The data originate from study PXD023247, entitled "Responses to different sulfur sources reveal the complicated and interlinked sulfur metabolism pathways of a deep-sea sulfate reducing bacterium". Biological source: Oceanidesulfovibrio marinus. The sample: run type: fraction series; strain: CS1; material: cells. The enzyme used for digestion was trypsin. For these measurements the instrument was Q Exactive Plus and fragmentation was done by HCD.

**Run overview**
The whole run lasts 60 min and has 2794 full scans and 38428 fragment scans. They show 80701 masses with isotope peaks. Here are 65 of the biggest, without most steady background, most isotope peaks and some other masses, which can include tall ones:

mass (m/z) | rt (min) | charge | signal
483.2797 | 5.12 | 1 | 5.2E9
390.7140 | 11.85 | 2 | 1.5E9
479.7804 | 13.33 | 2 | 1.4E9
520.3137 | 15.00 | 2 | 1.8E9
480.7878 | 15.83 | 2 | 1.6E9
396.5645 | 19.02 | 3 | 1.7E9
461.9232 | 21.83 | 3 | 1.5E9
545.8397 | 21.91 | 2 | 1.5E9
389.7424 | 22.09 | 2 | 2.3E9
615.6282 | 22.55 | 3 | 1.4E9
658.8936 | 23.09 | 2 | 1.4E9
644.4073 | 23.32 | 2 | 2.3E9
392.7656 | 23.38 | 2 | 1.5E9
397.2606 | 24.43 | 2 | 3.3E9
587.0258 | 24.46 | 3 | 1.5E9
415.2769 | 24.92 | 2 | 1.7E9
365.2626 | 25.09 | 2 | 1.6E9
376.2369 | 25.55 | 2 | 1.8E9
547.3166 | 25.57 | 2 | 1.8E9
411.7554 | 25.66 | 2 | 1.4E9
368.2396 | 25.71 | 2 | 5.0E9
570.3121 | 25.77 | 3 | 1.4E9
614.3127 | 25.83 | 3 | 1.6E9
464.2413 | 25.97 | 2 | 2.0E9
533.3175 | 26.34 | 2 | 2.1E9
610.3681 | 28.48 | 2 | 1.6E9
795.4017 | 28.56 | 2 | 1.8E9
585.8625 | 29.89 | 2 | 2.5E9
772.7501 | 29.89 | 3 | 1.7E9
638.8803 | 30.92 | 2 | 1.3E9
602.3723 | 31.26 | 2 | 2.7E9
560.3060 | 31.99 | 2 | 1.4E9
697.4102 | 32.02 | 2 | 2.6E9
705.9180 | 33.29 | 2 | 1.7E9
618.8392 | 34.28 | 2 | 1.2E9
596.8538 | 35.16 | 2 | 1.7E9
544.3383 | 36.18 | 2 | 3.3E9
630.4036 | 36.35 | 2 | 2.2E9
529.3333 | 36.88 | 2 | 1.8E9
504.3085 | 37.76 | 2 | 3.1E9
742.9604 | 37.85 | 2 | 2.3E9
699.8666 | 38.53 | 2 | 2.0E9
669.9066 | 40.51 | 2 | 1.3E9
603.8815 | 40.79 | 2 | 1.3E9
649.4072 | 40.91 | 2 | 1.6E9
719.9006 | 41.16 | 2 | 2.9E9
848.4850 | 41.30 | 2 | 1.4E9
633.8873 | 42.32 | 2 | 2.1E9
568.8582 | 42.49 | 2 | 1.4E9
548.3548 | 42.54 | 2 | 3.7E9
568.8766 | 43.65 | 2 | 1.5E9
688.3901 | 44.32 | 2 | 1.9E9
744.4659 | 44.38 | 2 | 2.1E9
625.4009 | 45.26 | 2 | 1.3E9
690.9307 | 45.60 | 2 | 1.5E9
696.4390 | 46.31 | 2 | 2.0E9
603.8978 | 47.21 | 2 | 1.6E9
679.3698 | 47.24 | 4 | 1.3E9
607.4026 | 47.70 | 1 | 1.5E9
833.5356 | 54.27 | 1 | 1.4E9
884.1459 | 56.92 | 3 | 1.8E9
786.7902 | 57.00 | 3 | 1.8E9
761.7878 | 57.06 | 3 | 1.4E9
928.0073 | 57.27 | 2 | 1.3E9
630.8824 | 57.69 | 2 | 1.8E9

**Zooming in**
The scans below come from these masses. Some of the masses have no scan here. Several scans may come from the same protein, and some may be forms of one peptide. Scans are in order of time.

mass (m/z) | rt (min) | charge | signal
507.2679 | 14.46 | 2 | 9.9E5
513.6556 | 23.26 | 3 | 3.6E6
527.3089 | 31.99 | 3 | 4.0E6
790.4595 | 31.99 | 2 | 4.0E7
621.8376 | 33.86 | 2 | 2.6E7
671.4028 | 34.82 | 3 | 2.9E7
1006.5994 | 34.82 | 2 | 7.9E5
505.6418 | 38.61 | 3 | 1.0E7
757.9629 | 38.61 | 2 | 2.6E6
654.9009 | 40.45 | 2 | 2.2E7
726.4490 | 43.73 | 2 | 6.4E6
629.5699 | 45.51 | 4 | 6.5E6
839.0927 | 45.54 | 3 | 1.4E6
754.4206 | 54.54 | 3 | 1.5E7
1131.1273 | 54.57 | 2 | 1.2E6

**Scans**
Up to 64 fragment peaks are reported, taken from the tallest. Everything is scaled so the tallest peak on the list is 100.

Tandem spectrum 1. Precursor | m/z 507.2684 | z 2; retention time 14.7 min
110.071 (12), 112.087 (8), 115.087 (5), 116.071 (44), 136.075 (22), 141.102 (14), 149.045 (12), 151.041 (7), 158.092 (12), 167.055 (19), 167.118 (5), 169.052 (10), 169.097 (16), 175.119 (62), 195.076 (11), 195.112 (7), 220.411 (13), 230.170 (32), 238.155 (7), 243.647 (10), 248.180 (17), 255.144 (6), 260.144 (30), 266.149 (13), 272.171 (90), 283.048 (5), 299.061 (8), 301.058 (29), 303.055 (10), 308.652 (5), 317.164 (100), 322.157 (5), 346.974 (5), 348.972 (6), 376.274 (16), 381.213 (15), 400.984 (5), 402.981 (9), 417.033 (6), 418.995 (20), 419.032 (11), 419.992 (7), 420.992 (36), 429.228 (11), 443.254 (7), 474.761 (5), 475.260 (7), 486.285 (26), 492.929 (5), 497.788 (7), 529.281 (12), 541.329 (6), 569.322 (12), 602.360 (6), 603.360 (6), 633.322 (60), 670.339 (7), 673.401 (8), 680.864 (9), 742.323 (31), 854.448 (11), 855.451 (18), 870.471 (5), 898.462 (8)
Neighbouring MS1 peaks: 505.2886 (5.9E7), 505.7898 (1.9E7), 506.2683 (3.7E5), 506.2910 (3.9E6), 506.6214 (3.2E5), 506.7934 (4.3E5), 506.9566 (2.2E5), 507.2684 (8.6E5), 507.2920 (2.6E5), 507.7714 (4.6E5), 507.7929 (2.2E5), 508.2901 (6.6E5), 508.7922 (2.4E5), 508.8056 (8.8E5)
Annotated peaks: 116.07 [y1+ +P]; 381.21 [y4+ +PPA]; 486.29 [b2+ +[TMT6plex]-QQ]; 633.32 [b3+ +M[Oxidation]]; 898.46 [b6+ +PPA]; 169.10 [y2-H2O+]; 266.15 [y3-H2O+]; 569.32 [b3-CH4SO+]; 870.47 [a6+]; 230.17 [whole tag]
Peptide candidates:
#1 [TMT6plex]-QQM[Oxidation]PPAP	fairly confident

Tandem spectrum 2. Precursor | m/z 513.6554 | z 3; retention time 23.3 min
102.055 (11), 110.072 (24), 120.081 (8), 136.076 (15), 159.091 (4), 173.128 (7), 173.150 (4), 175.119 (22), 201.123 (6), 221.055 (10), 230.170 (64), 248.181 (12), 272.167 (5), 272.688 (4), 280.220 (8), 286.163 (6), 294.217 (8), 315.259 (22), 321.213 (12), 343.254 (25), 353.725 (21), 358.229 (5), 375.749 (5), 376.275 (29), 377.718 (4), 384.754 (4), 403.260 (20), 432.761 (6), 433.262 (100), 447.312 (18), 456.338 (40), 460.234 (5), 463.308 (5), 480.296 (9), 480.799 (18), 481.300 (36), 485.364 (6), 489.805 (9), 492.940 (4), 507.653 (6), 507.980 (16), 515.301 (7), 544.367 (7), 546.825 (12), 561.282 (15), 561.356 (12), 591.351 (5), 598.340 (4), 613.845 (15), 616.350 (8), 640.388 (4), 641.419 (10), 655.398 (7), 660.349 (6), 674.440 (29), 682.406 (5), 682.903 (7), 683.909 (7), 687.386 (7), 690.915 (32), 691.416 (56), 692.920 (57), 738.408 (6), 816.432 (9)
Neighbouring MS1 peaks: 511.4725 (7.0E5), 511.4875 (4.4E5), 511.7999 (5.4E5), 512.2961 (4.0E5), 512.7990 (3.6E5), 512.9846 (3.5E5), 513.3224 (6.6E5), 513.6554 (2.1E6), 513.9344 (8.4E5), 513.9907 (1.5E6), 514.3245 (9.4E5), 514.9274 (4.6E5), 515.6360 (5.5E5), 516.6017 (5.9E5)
Annotated peaks: 376.28 [y1+ +K[TMT6plex]]; 447.31 [y2+ +A]; 561.36 [y3+ +N]; 674.44 [y4+ +L]; 294.22 [b1++ +[TMT6plex]-K[TMT6plex]]; 375.75 [b2++ +Y]; 433.26 [b3++ +D]; 489.81 [b4++ +L]; 546.83 [b5++ +N]; 480.80 [b4-H2O++]; 507.65 [p-H2O+++]; 507.98 [p-NH3+++]; 136.08 [imm Y]; 230.17 [whole tag]
Peptide candidates:
#1 [TMT6plex]-K[TMT6plex]YDLNAK[TMT6plex]	confident

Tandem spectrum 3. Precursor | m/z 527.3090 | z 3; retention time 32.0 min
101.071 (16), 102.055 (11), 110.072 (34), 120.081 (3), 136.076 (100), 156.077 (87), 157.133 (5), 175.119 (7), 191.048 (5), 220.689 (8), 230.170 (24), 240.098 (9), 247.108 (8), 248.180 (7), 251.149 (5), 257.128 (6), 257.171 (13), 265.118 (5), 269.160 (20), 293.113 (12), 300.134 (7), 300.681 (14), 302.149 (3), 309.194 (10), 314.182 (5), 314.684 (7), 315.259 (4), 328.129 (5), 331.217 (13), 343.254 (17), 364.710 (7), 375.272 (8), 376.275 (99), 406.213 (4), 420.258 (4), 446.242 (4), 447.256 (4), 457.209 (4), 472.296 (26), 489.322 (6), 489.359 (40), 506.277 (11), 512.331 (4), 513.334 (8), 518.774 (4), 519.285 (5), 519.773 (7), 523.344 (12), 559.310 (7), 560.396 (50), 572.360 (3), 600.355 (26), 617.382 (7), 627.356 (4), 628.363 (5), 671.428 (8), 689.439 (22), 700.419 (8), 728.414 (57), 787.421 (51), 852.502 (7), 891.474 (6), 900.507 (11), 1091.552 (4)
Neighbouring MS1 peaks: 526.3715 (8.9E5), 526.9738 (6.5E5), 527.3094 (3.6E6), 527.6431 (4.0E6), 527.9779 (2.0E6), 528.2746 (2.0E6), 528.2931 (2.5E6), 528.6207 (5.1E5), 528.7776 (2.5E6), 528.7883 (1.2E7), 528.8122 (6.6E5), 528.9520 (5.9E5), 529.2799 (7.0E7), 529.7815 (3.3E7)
Annotated peaks: 376.28 [y1+ +K[TMT6plex]]; 489.36 [y2+ +I]; 560.40 [y3+ +A]; 689.44 [y4+ +E]; 852.50 [y5+ +Y]; 343.25 [b1+ +[TMT6plex]-L]; 472.30 [b2+ +E]; 600.36 [b3+ +Q]; 728.41 [b4+ +Q]; 891.47 [b5+ +Y]; 1091.55 [b7+ +EA]; 671.43 [y4-H2O+]; 315.26 [a1+]; 572.36 [a3+]; 700.42 [a4+]; 265.12 [int(YE-CO)]; 293.11 [int(YE)]; 101.07 [imm Q]; 102.06 [imm E]; 136.08 [imm Y]; 230.17 [whole tag]
Peptide candidates:
#1 [TMT6plex]-LEQQYEAIK[TMT6plex]	confident

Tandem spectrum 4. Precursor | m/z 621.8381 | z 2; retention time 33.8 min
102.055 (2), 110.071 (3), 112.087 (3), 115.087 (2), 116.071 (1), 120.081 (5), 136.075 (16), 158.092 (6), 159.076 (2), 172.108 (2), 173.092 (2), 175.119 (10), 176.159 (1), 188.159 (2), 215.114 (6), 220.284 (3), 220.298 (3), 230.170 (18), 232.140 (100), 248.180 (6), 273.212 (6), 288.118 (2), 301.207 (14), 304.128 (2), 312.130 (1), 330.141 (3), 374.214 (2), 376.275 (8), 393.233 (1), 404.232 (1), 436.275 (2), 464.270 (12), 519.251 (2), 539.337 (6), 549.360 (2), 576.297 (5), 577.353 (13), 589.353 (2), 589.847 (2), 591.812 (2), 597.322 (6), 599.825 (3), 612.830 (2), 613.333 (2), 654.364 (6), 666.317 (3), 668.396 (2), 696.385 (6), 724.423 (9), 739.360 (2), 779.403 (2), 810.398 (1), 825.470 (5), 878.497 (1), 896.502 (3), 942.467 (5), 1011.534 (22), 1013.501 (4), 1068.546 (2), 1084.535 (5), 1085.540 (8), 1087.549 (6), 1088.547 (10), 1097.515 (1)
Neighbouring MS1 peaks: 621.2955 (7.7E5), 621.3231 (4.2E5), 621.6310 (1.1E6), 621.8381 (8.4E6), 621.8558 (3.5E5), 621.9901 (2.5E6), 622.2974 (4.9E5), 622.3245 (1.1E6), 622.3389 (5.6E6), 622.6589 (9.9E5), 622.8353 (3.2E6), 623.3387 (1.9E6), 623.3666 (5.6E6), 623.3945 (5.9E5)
Annotated peaks: 175.12 [y1+ +R]; 232.14 [y2+ +G]; 519.25 [y5+ +TAD]; 666.32 [y6+ +F]; 779.40 [y7+ +L]; 942.47 [y8+ +Y]; 301.21 [b1+ +[TMT6plex]-A]; 464.27 [b2+ +Y]; 577.35 [b3+ +L]; 724.42 [b4+ +F]; 825.47 [b5+ +T]; 896.50 [b6+ +A]; 1011.53 [b7+ +D]; 1068.55 [b8+ +G]; 158.09 [y1-NH3+]; 215.11 [y2-NH3+]; 330.14 [y3-NH3+]; 878.50 [b6-H2O+]; 273.21 [a1+]; 436.28 [a2+]; 549.36 [a3+]; 612.83 [p-H2O++]; 173.09 [int(TA)]; 288.12 [int(TAD)]; 112.09 [imm R-NH3]; 120.08 [imm F]; 136.08 [imm Y]; 230.17 [whole tag]; 613.33 [p-H2O++ M+1]
Peptide candidates:
#1 [TMT6plex]-AYLFTADGR	confident

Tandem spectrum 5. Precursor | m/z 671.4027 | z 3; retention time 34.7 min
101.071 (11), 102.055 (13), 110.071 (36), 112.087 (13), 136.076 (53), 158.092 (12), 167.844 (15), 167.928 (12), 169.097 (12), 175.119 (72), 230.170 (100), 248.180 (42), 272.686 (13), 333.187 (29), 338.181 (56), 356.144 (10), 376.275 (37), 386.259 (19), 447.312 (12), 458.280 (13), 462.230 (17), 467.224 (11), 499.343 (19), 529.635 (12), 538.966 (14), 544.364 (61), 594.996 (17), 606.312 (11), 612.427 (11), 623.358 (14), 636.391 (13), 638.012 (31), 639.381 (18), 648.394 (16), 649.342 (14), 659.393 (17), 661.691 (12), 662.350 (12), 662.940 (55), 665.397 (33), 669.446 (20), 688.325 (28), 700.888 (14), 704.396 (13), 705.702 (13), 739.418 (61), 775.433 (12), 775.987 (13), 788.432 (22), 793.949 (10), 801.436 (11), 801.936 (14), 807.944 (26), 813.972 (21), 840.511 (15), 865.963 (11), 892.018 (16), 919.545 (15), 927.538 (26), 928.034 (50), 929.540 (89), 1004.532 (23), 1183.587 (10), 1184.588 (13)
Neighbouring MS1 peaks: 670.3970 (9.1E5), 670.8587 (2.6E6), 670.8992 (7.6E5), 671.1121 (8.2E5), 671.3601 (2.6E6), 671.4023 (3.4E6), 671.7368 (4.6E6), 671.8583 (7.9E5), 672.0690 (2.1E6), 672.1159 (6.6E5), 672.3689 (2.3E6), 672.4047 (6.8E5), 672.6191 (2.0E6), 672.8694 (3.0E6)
Annotated peaks: 175.12 [y1+ +R]; 333.19 [y3+ +AS]; 462.23 [y4+ +E]; 688.33 [y6+ +PE]; 700.89 [y11++]; 813.97 [y13++ +IL]; 386.26 [b2+ +[TMT6plex]-GV]; 499.34 [b3+ +I]; 612.43 [b4+ +L]; 669.45 [b5+ +G]; 662.94 [b9++]; 775.99 [b11++ +PE]; 840.51 [b12++ +E]; 919.55 [b14++ +AS]; 158.09 [y1-NH3+]; 665.40 [p-H2O+++]; 356.14 [int(PEE)]; 101.07 [imm Q]; 102.06 [imm E]; 112.09 [imm R-NH3]; 230.17 [whole tag]
Peptide candidates:
#1 [TMT6plex]-GVILGLQGK[TMT6plex]PEEASR	confident

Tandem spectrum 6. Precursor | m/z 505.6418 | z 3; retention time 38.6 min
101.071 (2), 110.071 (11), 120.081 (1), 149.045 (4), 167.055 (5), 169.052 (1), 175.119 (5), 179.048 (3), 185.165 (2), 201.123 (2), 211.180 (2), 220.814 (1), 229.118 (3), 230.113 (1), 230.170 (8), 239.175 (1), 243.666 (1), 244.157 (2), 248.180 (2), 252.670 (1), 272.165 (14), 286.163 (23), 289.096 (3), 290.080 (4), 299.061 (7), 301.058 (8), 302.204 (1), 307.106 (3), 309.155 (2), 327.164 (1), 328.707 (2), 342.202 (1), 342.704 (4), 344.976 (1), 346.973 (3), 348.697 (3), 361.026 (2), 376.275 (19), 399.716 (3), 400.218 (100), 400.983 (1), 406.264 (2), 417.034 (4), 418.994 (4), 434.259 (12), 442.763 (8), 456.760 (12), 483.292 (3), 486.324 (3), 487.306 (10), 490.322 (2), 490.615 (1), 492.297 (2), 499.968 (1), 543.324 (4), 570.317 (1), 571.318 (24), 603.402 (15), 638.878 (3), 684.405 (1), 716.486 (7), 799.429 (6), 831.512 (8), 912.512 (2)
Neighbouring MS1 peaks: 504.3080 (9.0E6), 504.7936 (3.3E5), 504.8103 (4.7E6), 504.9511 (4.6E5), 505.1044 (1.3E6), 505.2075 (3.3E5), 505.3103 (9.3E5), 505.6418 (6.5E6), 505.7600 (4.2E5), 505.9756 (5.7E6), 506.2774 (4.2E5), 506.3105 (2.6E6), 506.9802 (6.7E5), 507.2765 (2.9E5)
Annotated peaks: 376.28 [y1+ +K[TMT6plex]]; 252.67 [y2++ +Q]; 603.40 [y3+ +V]; 302.20 [y3++]; 716.49 [y4+ +L]; 831.51 [y5+ +D]; 434.26 [b2+ +[TMT6plex]-GF]; 571.32 [b3+ +H]; 286.16 [b3++]; 684.41 [b4+ +I]; 342.70 [b4++]; 799.43 [b5+ +D]; 400.22 [b5++]; 912.51 [b6+ +L]; 456.76 [b6++]; 486.32 [y2-H2O+]; 487.31 [y2-NH3+]; 244.16 [y2-NH3++]; 406.26 [a2+]; 543.32 [a3+]; 499.97 [p-NH3+++]; 201.12 [int(ID-CO)]; 229.12 [int(ID)]; 342.20 [int(IDL)]; 101.07 [imm Q]; 110.07 [imm H]; 120.08 [imm F]; 230.17 [whole tag]
Peptide candidates:
#1 [TMT6plex]-GFHIDLVQK[TMT6plex]	confident

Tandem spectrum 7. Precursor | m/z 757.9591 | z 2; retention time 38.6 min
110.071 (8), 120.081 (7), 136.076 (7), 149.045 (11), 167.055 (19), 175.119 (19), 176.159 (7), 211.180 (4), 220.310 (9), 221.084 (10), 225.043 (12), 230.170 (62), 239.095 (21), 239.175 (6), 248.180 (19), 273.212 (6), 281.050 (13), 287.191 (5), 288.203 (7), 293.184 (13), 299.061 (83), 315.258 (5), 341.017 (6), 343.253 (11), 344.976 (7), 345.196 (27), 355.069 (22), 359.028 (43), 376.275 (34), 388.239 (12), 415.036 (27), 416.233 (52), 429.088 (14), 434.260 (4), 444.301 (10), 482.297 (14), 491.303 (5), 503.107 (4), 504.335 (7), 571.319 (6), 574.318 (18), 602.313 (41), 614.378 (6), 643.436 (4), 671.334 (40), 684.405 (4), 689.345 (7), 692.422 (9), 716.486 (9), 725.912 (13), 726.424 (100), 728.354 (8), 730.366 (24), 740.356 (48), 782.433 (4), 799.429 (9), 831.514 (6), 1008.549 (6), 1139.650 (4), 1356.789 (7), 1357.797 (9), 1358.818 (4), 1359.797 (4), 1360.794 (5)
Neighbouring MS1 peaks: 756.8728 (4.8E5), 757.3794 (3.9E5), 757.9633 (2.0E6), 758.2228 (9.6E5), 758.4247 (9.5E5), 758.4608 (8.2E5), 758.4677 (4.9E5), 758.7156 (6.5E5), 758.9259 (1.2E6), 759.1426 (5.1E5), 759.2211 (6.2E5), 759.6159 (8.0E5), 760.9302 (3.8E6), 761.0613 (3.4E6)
The same neutral mass as scan 6, at another charge and at about the same time. Shared peaks include that scan's b2+, b3+, b4+, b5+, y1+, y4+ and y5+.
Annotated peaks: 376.28 [y1+ +K[TMT6plex]]; 504.34 [y2+ +Q]; 716.49 [y4+ +LV]; 831.51 [y5+ +D]; 287.19 [b1+ +[TMT6plex]-G]; 434.26 [b2+ +F]; 571.32 [b3+ +H]; 684.41 [b4+ +I]; 799.43 [b5+ +D]; 1139.65 [b8+ +LVQ]; 110.07 [imm H]; 120.08 [imm F]; 230.17 [whole tag]
Peptide candidates:
#1 [TMT6plex]-GFHIDLVQK[TMT6plex]	fairly confident

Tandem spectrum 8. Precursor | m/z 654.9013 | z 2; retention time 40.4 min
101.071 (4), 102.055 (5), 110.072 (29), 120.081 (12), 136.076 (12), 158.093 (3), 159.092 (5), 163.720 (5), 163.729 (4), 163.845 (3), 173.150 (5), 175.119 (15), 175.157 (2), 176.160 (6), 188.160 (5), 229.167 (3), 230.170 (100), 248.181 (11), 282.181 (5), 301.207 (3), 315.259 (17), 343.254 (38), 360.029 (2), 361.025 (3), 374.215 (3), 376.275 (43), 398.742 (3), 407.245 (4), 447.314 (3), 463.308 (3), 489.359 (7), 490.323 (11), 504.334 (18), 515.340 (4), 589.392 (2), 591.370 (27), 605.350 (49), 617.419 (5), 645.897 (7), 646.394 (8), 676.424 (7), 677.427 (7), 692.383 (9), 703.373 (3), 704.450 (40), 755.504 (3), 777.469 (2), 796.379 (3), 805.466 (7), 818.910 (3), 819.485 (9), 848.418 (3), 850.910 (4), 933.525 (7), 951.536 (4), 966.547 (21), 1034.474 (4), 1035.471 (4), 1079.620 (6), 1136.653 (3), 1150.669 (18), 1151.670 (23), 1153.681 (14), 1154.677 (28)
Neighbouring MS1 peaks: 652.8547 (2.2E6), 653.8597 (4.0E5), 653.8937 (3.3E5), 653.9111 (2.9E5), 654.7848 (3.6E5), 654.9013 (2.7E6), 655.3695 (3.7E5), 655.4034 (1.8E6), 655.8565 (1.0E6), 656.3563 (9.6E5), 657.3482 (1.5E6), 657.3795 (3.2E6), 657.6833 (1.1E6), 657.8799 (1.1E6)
Annotated peaks: 376.28 [y1+ +K[TMT6plex]]; 504.33 [y2+ +Q]; 617.42 [y3+ +I]; 704.45 [y4+ +S]; 819.49 [y5+ +D]; 966.55 [y6+ +F]; 343.25 [b1+ +[TMT6plex]-L]; 490.32 [b2+ +F]; 605.35 [b3+ +D]; 692.38 [b4+ +S]; 805.47 [b5+ +I]; 933.53 [b6+ +Q]; 315.26 [a1+]; 777.47 [a5+]; 645.90 [p-H2O++]; 646.39 [p-NH3++]; 101.07 [imm Q]; 120.08 [imm F]; 230.17 [whole tag]
Peptide candidates:
#1 [TMT6plex]-LFDSIQK[TMT6plex]	confident

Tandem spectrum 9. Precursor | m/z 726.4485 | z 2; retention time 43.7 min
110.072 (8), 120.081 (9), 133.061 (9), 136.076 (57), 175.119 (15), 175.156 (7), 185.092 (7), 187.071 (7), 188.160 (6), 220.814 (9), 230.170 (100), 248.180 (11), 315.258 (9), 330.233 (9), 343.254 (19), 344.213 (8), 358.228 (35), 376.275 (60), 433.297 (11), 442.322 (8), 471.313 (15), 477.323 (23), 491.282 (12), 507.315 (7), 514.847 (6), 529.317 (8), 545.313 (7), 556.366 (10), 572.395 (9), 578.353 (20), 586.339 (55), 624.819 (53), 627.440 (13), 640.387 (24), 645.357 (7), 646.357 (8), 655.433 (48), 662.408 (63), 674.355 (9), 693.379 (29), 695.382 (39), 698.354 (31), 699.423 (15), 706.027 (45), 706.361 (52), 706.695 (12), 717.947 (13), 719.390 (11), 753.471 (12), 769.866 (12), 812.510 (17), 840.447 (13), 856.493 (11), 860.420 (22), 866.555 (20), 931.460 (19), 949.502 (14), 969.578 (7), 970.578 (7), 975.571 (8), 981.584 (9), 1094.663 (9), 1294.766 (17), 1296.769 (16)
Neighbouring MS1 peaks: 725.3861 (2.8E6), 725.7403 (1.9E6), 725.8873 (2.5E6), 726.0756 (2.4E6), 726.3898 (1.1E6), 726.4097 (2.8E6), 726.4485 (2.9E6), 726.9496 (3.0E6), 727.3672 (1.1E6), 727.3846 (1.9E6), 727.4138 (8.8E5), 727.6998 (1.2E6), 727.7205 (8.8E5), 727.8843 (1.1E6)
Annotated peaks: 376.28 [y1+ +K[TMT6plex]]; 477.32 [y2+ +T]; 640.39 [y3+ +Y]; 753.47 [y4+ +L]; 866.56 [y5+ +L]; 981.58 [y6+ +D]; 1094.66 [y7+ +L]; 358.23 [b1+ +[TMT6plex]-Q]; 471.31 [b2+ +L]; 586.34 [b3+ +D]; 699.42 [b4+ +L]; 812.51 [b5+ +L]; 975.57 [b6+ +Y]; 330.23 [a1+]; 136.08 [imm Y]; 230.17 [whole tag]
Peptide candidates:
#1 [TMT6plex]-QLDLLYTK[TMT6plex]	confident

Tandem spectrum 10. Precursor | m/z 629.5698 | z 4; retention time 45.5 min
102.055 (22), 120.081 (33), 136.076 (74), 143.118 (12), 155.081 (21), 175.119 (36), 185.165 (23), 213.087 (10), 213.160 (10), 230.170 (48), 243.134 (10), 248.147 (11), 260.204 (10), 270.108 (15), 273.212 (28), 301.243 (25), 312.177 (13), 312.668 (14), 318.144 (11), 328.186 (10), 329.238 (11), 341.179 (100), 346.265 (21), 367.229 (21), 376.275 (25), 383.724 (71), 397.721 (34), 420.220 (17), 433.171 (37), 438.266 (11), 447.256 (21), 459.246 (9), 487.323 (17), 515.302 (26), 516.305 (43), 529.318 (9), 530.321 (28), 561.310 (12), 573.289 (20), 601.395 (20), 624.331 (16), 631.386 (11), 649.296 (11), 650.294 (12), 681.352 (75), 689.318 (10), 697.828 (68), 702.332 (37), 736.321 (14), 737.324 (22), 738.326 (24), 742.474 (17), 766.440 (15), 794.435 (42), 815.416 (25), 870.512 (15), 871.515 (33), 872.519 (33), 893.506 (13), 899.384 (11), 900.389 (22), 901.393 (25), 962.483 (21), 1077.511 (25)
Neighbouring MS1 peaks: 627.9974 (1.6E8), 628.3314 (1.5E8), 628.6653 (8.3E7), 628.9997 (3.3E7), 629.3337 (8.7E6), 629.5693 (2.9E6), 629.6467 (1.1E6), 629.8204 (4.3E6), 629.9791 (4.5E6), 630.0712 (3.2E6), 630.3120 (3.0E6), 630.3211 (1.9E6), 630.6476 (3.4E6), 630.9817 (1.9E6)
Annotated peaks: 175.12 [y1+ +R]; 312.18 [y2+ +H]; 459.25 [y3+ +F]; 573.29 [y4+ +N]; 702.33 [y5+ +E]; 815.42 [y6+ +I]; 962.48 [y7+ +F]; 1077.51 [y8+ +D]; 649.30 [y10++ +GY]; 697.83 [y11++ +P]; 367.23 [b1+ +[TMT6plex]-H]; 438.27 [b2+ +A]; 248.15 [b3++ +G]; 624.33 [b4+ +E]; 312.67 [b4++]; 681.35 [b5+ +G]; 341.18 [b5++]; 794.44 [b6+ +I]; 397.72 [b6++]; 893.51 [b7+ +V]; 447.26 [b7++]; 561.31 [b9++ +ID]; 689.32 [y11-NH3++]; 766.44 [a6+]; 155.08 [int(PG)]; 185.17 [int(IV-CO)]; 213.09 [int(DP)]; 213.16 [int(IV)]; 243.13 [int(IE)]; 270.11 [int(DPG)]; 318.14 [int(PGY)]; 328.19 [int(VID)]; 433.17 [int(DPGY)]; 102.06 [imm E]; 120.08 [imm F]; 136.08 [imm Y]; 230.17 [whole tag]
Peptide candidates:
#1 [TMT6plex]-HAGEGIVIDPGYDFIENFHR	confident
Probable second peptide in the scan: [TMT6plex]-VGEIIEIYSNDSGTR/3 at m/z 628.00, with 420.22 [y4+]; 515.30 [b3+]; 736.32 [y7+]; 870.51 [b6+]; 899.38 [y8+]

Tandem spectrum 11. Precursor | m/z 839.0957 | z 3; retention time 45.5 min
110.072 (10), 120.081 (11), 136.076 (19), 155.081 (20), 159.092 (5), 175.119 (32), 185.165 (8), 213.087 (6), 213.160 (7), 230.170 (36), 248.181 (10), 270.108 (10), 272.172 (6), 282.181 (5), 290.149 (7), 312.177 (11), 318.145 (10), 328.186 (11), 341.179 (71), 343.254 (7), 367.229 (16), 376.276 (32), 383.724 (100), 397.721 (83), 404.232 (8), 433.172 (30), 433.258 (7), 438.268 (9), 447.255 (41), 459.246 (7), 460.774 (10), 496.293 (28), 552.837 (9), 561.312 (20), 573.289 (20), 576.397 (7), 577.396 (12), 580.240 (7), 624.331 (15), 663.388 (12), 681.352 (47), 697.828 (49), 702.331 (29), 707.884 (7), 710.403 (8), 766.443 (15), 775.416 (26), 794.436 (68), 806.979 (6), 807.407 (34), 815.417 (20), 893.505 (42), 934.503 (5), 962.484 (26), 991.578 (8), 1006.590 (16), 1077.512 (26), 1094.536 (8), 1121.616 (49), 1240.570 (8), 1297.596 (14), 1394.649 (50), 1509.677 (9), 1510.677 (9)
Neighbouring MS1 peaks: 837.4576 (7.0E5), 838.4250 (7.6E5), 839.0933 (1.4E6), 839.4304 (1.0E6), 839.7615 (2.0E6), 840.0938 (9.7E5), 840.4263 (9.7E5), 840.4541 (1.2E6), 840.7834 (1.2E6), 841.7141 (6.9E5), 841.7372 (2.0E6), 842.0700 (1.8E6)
The same neutral mass as scan 10, at another charge and at about the same time. Shared peaks include that scan's y2+, y3+, y4+, y5+, y6+, y7+, y8+ and y11++.
Annotated peaks: 175.12 [y1+ +R]; 312.18 [y2+ +H]; 459.25 [y3+ +F]; 573.29 [y4+ +N]; 702.33 [y5+ +E]; 815.42 [y6+ +I]; 962.48 [y7+ +F]; 1077.51 [y8+ +D]; 1240.57 [y9+ +Y]; 1297.60 [y10+ +G]; 1394.65 [y11+ +P]; 697.83 [y11++]; 1509.68 [y12+ +D]; 367.23 [b1+ +[TMT6plex]-H]; 438.27 [b2+ +A]; 624.33 [b4+ +GE]; 681.35 [b5+ +G]; 341.18 [b5++]; 794.44 [b6+ +I]; 397.72 [b6++]; 893.51 [b7+ +V]; 447.26 [b7++]; 1006.59 [b8+ +I]; 1121.62 [b9+ +D]; 561.31 [b9++]; 766.44 [a6+]; 155.08 [int(PG)]; 185.17 [int(IV-CO)]; 213.09 [int(DP)]; 213.16 [int(IV)]; 270.11 [int(DPG)]; 318.15 [int(PGY)]; 328.19 [int(VID)]; 433.17 [int(DPGY)]; 580.24 [int(PGYDF)]; 110.07 [imm H]; 120.08 [imm F]; 136.08 [imm Y]; 230.17 [whole tag]; 1510.68 [y12+ M+1]
Peptide candidates:
#1 [TMT6plex]-HAGEGIVIDPGYDFIENFHR	confident

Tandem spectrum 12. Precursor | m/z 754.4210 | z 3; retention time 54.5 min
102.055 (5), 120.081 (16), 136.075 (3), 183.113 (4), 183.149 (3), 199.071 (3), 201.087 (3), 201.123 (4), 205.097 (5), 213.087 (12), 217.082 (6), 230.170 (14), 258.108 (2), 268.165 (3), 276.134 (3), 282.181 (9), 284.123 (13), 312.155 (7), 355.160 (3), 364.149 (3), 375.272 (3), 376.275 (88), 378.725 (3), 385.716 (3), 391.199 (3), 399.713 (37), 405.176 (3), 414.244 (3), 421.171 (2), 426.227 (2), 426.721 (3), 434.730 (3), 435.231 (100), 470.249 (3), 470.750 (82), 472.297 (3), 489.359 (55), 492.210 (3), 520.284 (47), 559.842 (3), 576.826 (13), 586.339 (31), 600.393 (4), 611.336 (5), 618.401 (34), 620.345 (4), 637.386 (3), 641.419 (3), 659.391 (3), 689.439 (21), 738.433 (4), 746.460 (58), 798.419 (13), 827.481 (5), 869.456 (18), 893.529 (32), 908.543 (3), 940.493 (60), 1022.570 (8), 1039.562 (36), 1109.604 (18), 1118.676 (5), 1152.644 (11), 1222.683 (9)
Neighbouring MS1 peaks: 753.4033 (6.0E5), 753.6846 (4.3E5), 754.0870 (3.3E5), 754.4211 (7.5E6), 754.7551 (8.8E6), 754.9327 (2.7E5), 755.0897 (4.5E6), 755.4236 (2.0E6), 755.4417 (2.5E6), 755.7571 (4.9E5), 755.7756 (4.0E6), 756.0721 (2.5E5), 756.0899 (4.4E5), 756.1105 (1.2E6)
Annotated peaks: 376.28 [y1+ +K[TMT6plex]]; 489.36 [y2+ +L]; 618.40 [y3+ +E]; 689.44 [y4+ +A]; 746.46 [y5+ +G]; 893.53 [y6+ +F]; 1022.57 [y7+ +E]; 1109.60 [y8+ +S]; 1222.68 [y9+ +I]; 472.30 [b2+ +[TMT6plex]-EL]; 586.34 [b3+ +N]; 798.42 [b5+ +PD]; 869.46 [b6+ +A]; 940.49 [b7+ +A]; 1039.56 [b8+ +V]; 1152.64 [b9+ +I]; 600.39 [y3-H2O+]; 183.11 [int(IS-H2O)]; 199.07 [int(SE-H2O)]; 201.09 [int(AE)]; 201.12 [int(IS)]; 205.10 [int(FG)]; 213.09 [int(PD)]; 217.08 [int(SE)]; 258.11 [int(DAA)]; 276.13 [int(FGA)]; 284.12 [int(PDA)]; 355.16 [int(PDAA)]; 364.15 [int(SEF)]; 405.18 [int(EFGA)]; 421.17 [int(SEFG)]; 102.06 [imm E]; 120.08 [imm F]; 230.17 [whole tag]
Peptide candidates:
#1 [TMT6plex]-ELNPDAAVISEFGAELK[TMT6plex]	confident

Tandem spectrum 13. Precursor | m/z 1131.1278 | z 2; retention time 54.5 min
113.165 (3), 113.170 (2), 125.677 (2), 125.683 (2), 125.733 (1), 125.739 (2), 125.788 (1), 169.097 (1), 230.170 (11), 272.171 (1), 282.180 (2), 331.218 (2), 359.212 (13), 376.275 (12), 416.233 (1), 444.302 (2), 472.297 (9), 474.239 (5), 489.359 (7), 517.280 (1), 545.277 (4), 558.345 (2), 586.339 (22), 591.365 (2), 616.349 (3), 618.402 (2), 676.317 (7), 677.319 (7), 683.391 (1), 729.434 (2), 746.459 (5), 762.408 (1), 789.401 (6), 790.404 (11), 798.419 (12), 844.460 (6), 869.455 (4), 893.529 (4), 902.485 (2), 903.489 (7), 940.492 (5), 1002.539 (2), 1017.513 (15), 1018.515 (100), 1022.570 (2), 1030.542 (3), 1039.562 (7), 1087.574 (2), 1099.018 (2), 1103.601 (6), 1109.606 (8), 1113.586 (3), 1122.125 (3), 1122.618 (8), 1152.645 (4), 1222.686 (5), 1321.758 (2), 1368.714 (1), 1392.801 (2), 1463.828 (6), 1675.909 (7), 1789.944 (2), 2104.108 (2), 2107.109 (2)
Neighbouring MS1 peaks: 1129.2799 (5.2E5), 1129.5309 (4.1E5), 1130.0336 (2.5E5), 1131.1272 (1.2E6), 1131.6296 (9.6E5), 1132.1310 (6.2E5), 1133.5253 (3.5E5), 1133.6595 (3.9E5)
Same neutral mass as scan 12, at another charge and at about the same time. Recurring here: that scan's y1+, y2+, y3+, y5+, y6+, y7+, y8+ and y9+.
Annotated peaks: 376.28 [y1+ +K[TMT6plex]]; 489.36 [y2+ +L]; 618.40 [y3+ +E]; 746.46 [y5+ +GA]; 893.53 [y6+ +F]; 1022.57 [y7+ +E]; 1109.61 [y8+ +S]; 1222.69 [y9+ +I]; 1321.76 [y10+ +V]; 1392.80 [y11+ +A]; 1463.83 [y12+ +A]; 1675.91 [y14+ +PD]; 1789.94 [y15+ +N]; 359.21 [b1+ +[TMT6plex]-E]; 472.30 [b2+ +L]; 586.34 [b3+ +N]; 683.39 [b4+ +P]; 798.42 [b5+ +D]; 869.46 [b6+ +A]; 940.49 [b7+ +A]; 1039.56 [b8+ +V]; 1152.65 [b9+ +I]; 1368.71 [b11+ +SE]; 729.43 [y5-NH3+]; 331.22 [a1+]; 444.30 [a2+]; 558.35 [a3+]; 1122.13 [p-H2O++]; 1122.62 [p-NH3++]; 230.17 [whole tag]
Peptide candidates:
#1 [TMT6plex]-ELNPDAAVISEFGAELK[TMT6plex]	confident

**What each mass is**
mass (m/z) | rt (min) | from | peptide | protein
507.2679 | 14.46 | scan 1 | [TMT6plex]-QQM[Oxidation]PPAP | DUF4124 domain-containing protein (A0ABX6NBC9)
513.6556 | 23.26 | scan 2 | [TMT6plex]-K[TMT6plex]YDLNAK[TMT6plex] | MBL fold metallo-hydrolase (A0ABX6NCK7)
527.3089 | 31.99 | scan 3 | [TMT6plex]-LEQQYEAIK[TMT6plex] | DUF4124 domain-containing protein (A0ABX6NBC9)
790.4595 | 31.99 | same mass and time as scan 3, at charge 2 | [TMT6plex]-LEQQYEAIK[TMT6plex] | DUF4124 domain-containing protein (A0ABX6NBC9)
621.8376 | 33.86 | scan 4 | [TMT6plex]-AYLFTADGR | MBL fold metallo-hydrolase (A0ABX6NCK7)
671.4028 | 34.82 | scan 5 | [TMT6plex]-GVILGLQGK[TMT6plex]PEEASR | MBL fold metallo-hydrolase (A0ABX6NCK7)
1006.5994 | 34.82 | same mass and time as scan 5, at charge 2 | [TMT6plex]-GVILGLQGK[TMT6plex]PEEASR | MBL fold metallo-hydrolase (A0ABX6NCK7)
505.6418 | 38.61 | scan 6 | [TMT6plex]-GFHIDLVQK[TMT6plex] | MBL fold metallo-hydrolase (A0ABX6NCK7)
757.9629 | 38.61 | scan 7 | [TMT6plex]-GFHIDLVQK[TMT6plex] | MBL fold metallo-hydrolase (A0ABX6NCK7)
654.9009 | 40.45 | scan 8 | [TMT6plex]-LFDSIQK[TMT6plex] | MBL fold metallo-hydrolase (A0ABX6NCK7)
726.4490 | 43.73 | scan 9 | [TMT6plex]-QLDLLYTK[TMT6plex] | DUF4124 domain-containing protein (A0ABX6NBC9)
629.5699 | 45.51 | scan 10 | [TMT6plex]-HAGEGIVIDPGYDFIENFHR | MBL fold metallo-hydrolase (A0ABX6NCK7)
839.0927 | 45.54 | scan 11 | [TMT6plex]-HAGEGIVIDPGYDFIENFHR | MBL fold metallo-hydrolase (A0ABX6NCK7)
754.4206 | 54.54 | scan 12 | [TMT6plex]-ELNPDAAVISEFGAELK[TMT6plex] | MBL fold metallo-hydrolase (A0ABX6NCK7)
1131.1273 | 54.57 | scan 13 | [TMT6plex]-ELNPDAAVISEFGAELK[TMT6plex] | MBL fold metallo-hydrolase (A0ABX6NCK7)

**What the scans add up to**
- Scans 1, 3 and 9: 3 peptides of DUF4124 domain-containing protein (E8L03_00790, A0ABX6NBC9). These scans cover residues 90-98, 165-172 and 185-191 of its 191 residues.
- Scans 2, 4, 5, 6, 7, 8, 10, 11, 12 and 13: 7 peptides of MBL fold metallo-hydrolase (E8L03_03655, A0ABX6NCK7). These scans cover residues 252-266, 438-444, 574-593, 814-839, 926-934 and 937-943 of its 972 residues.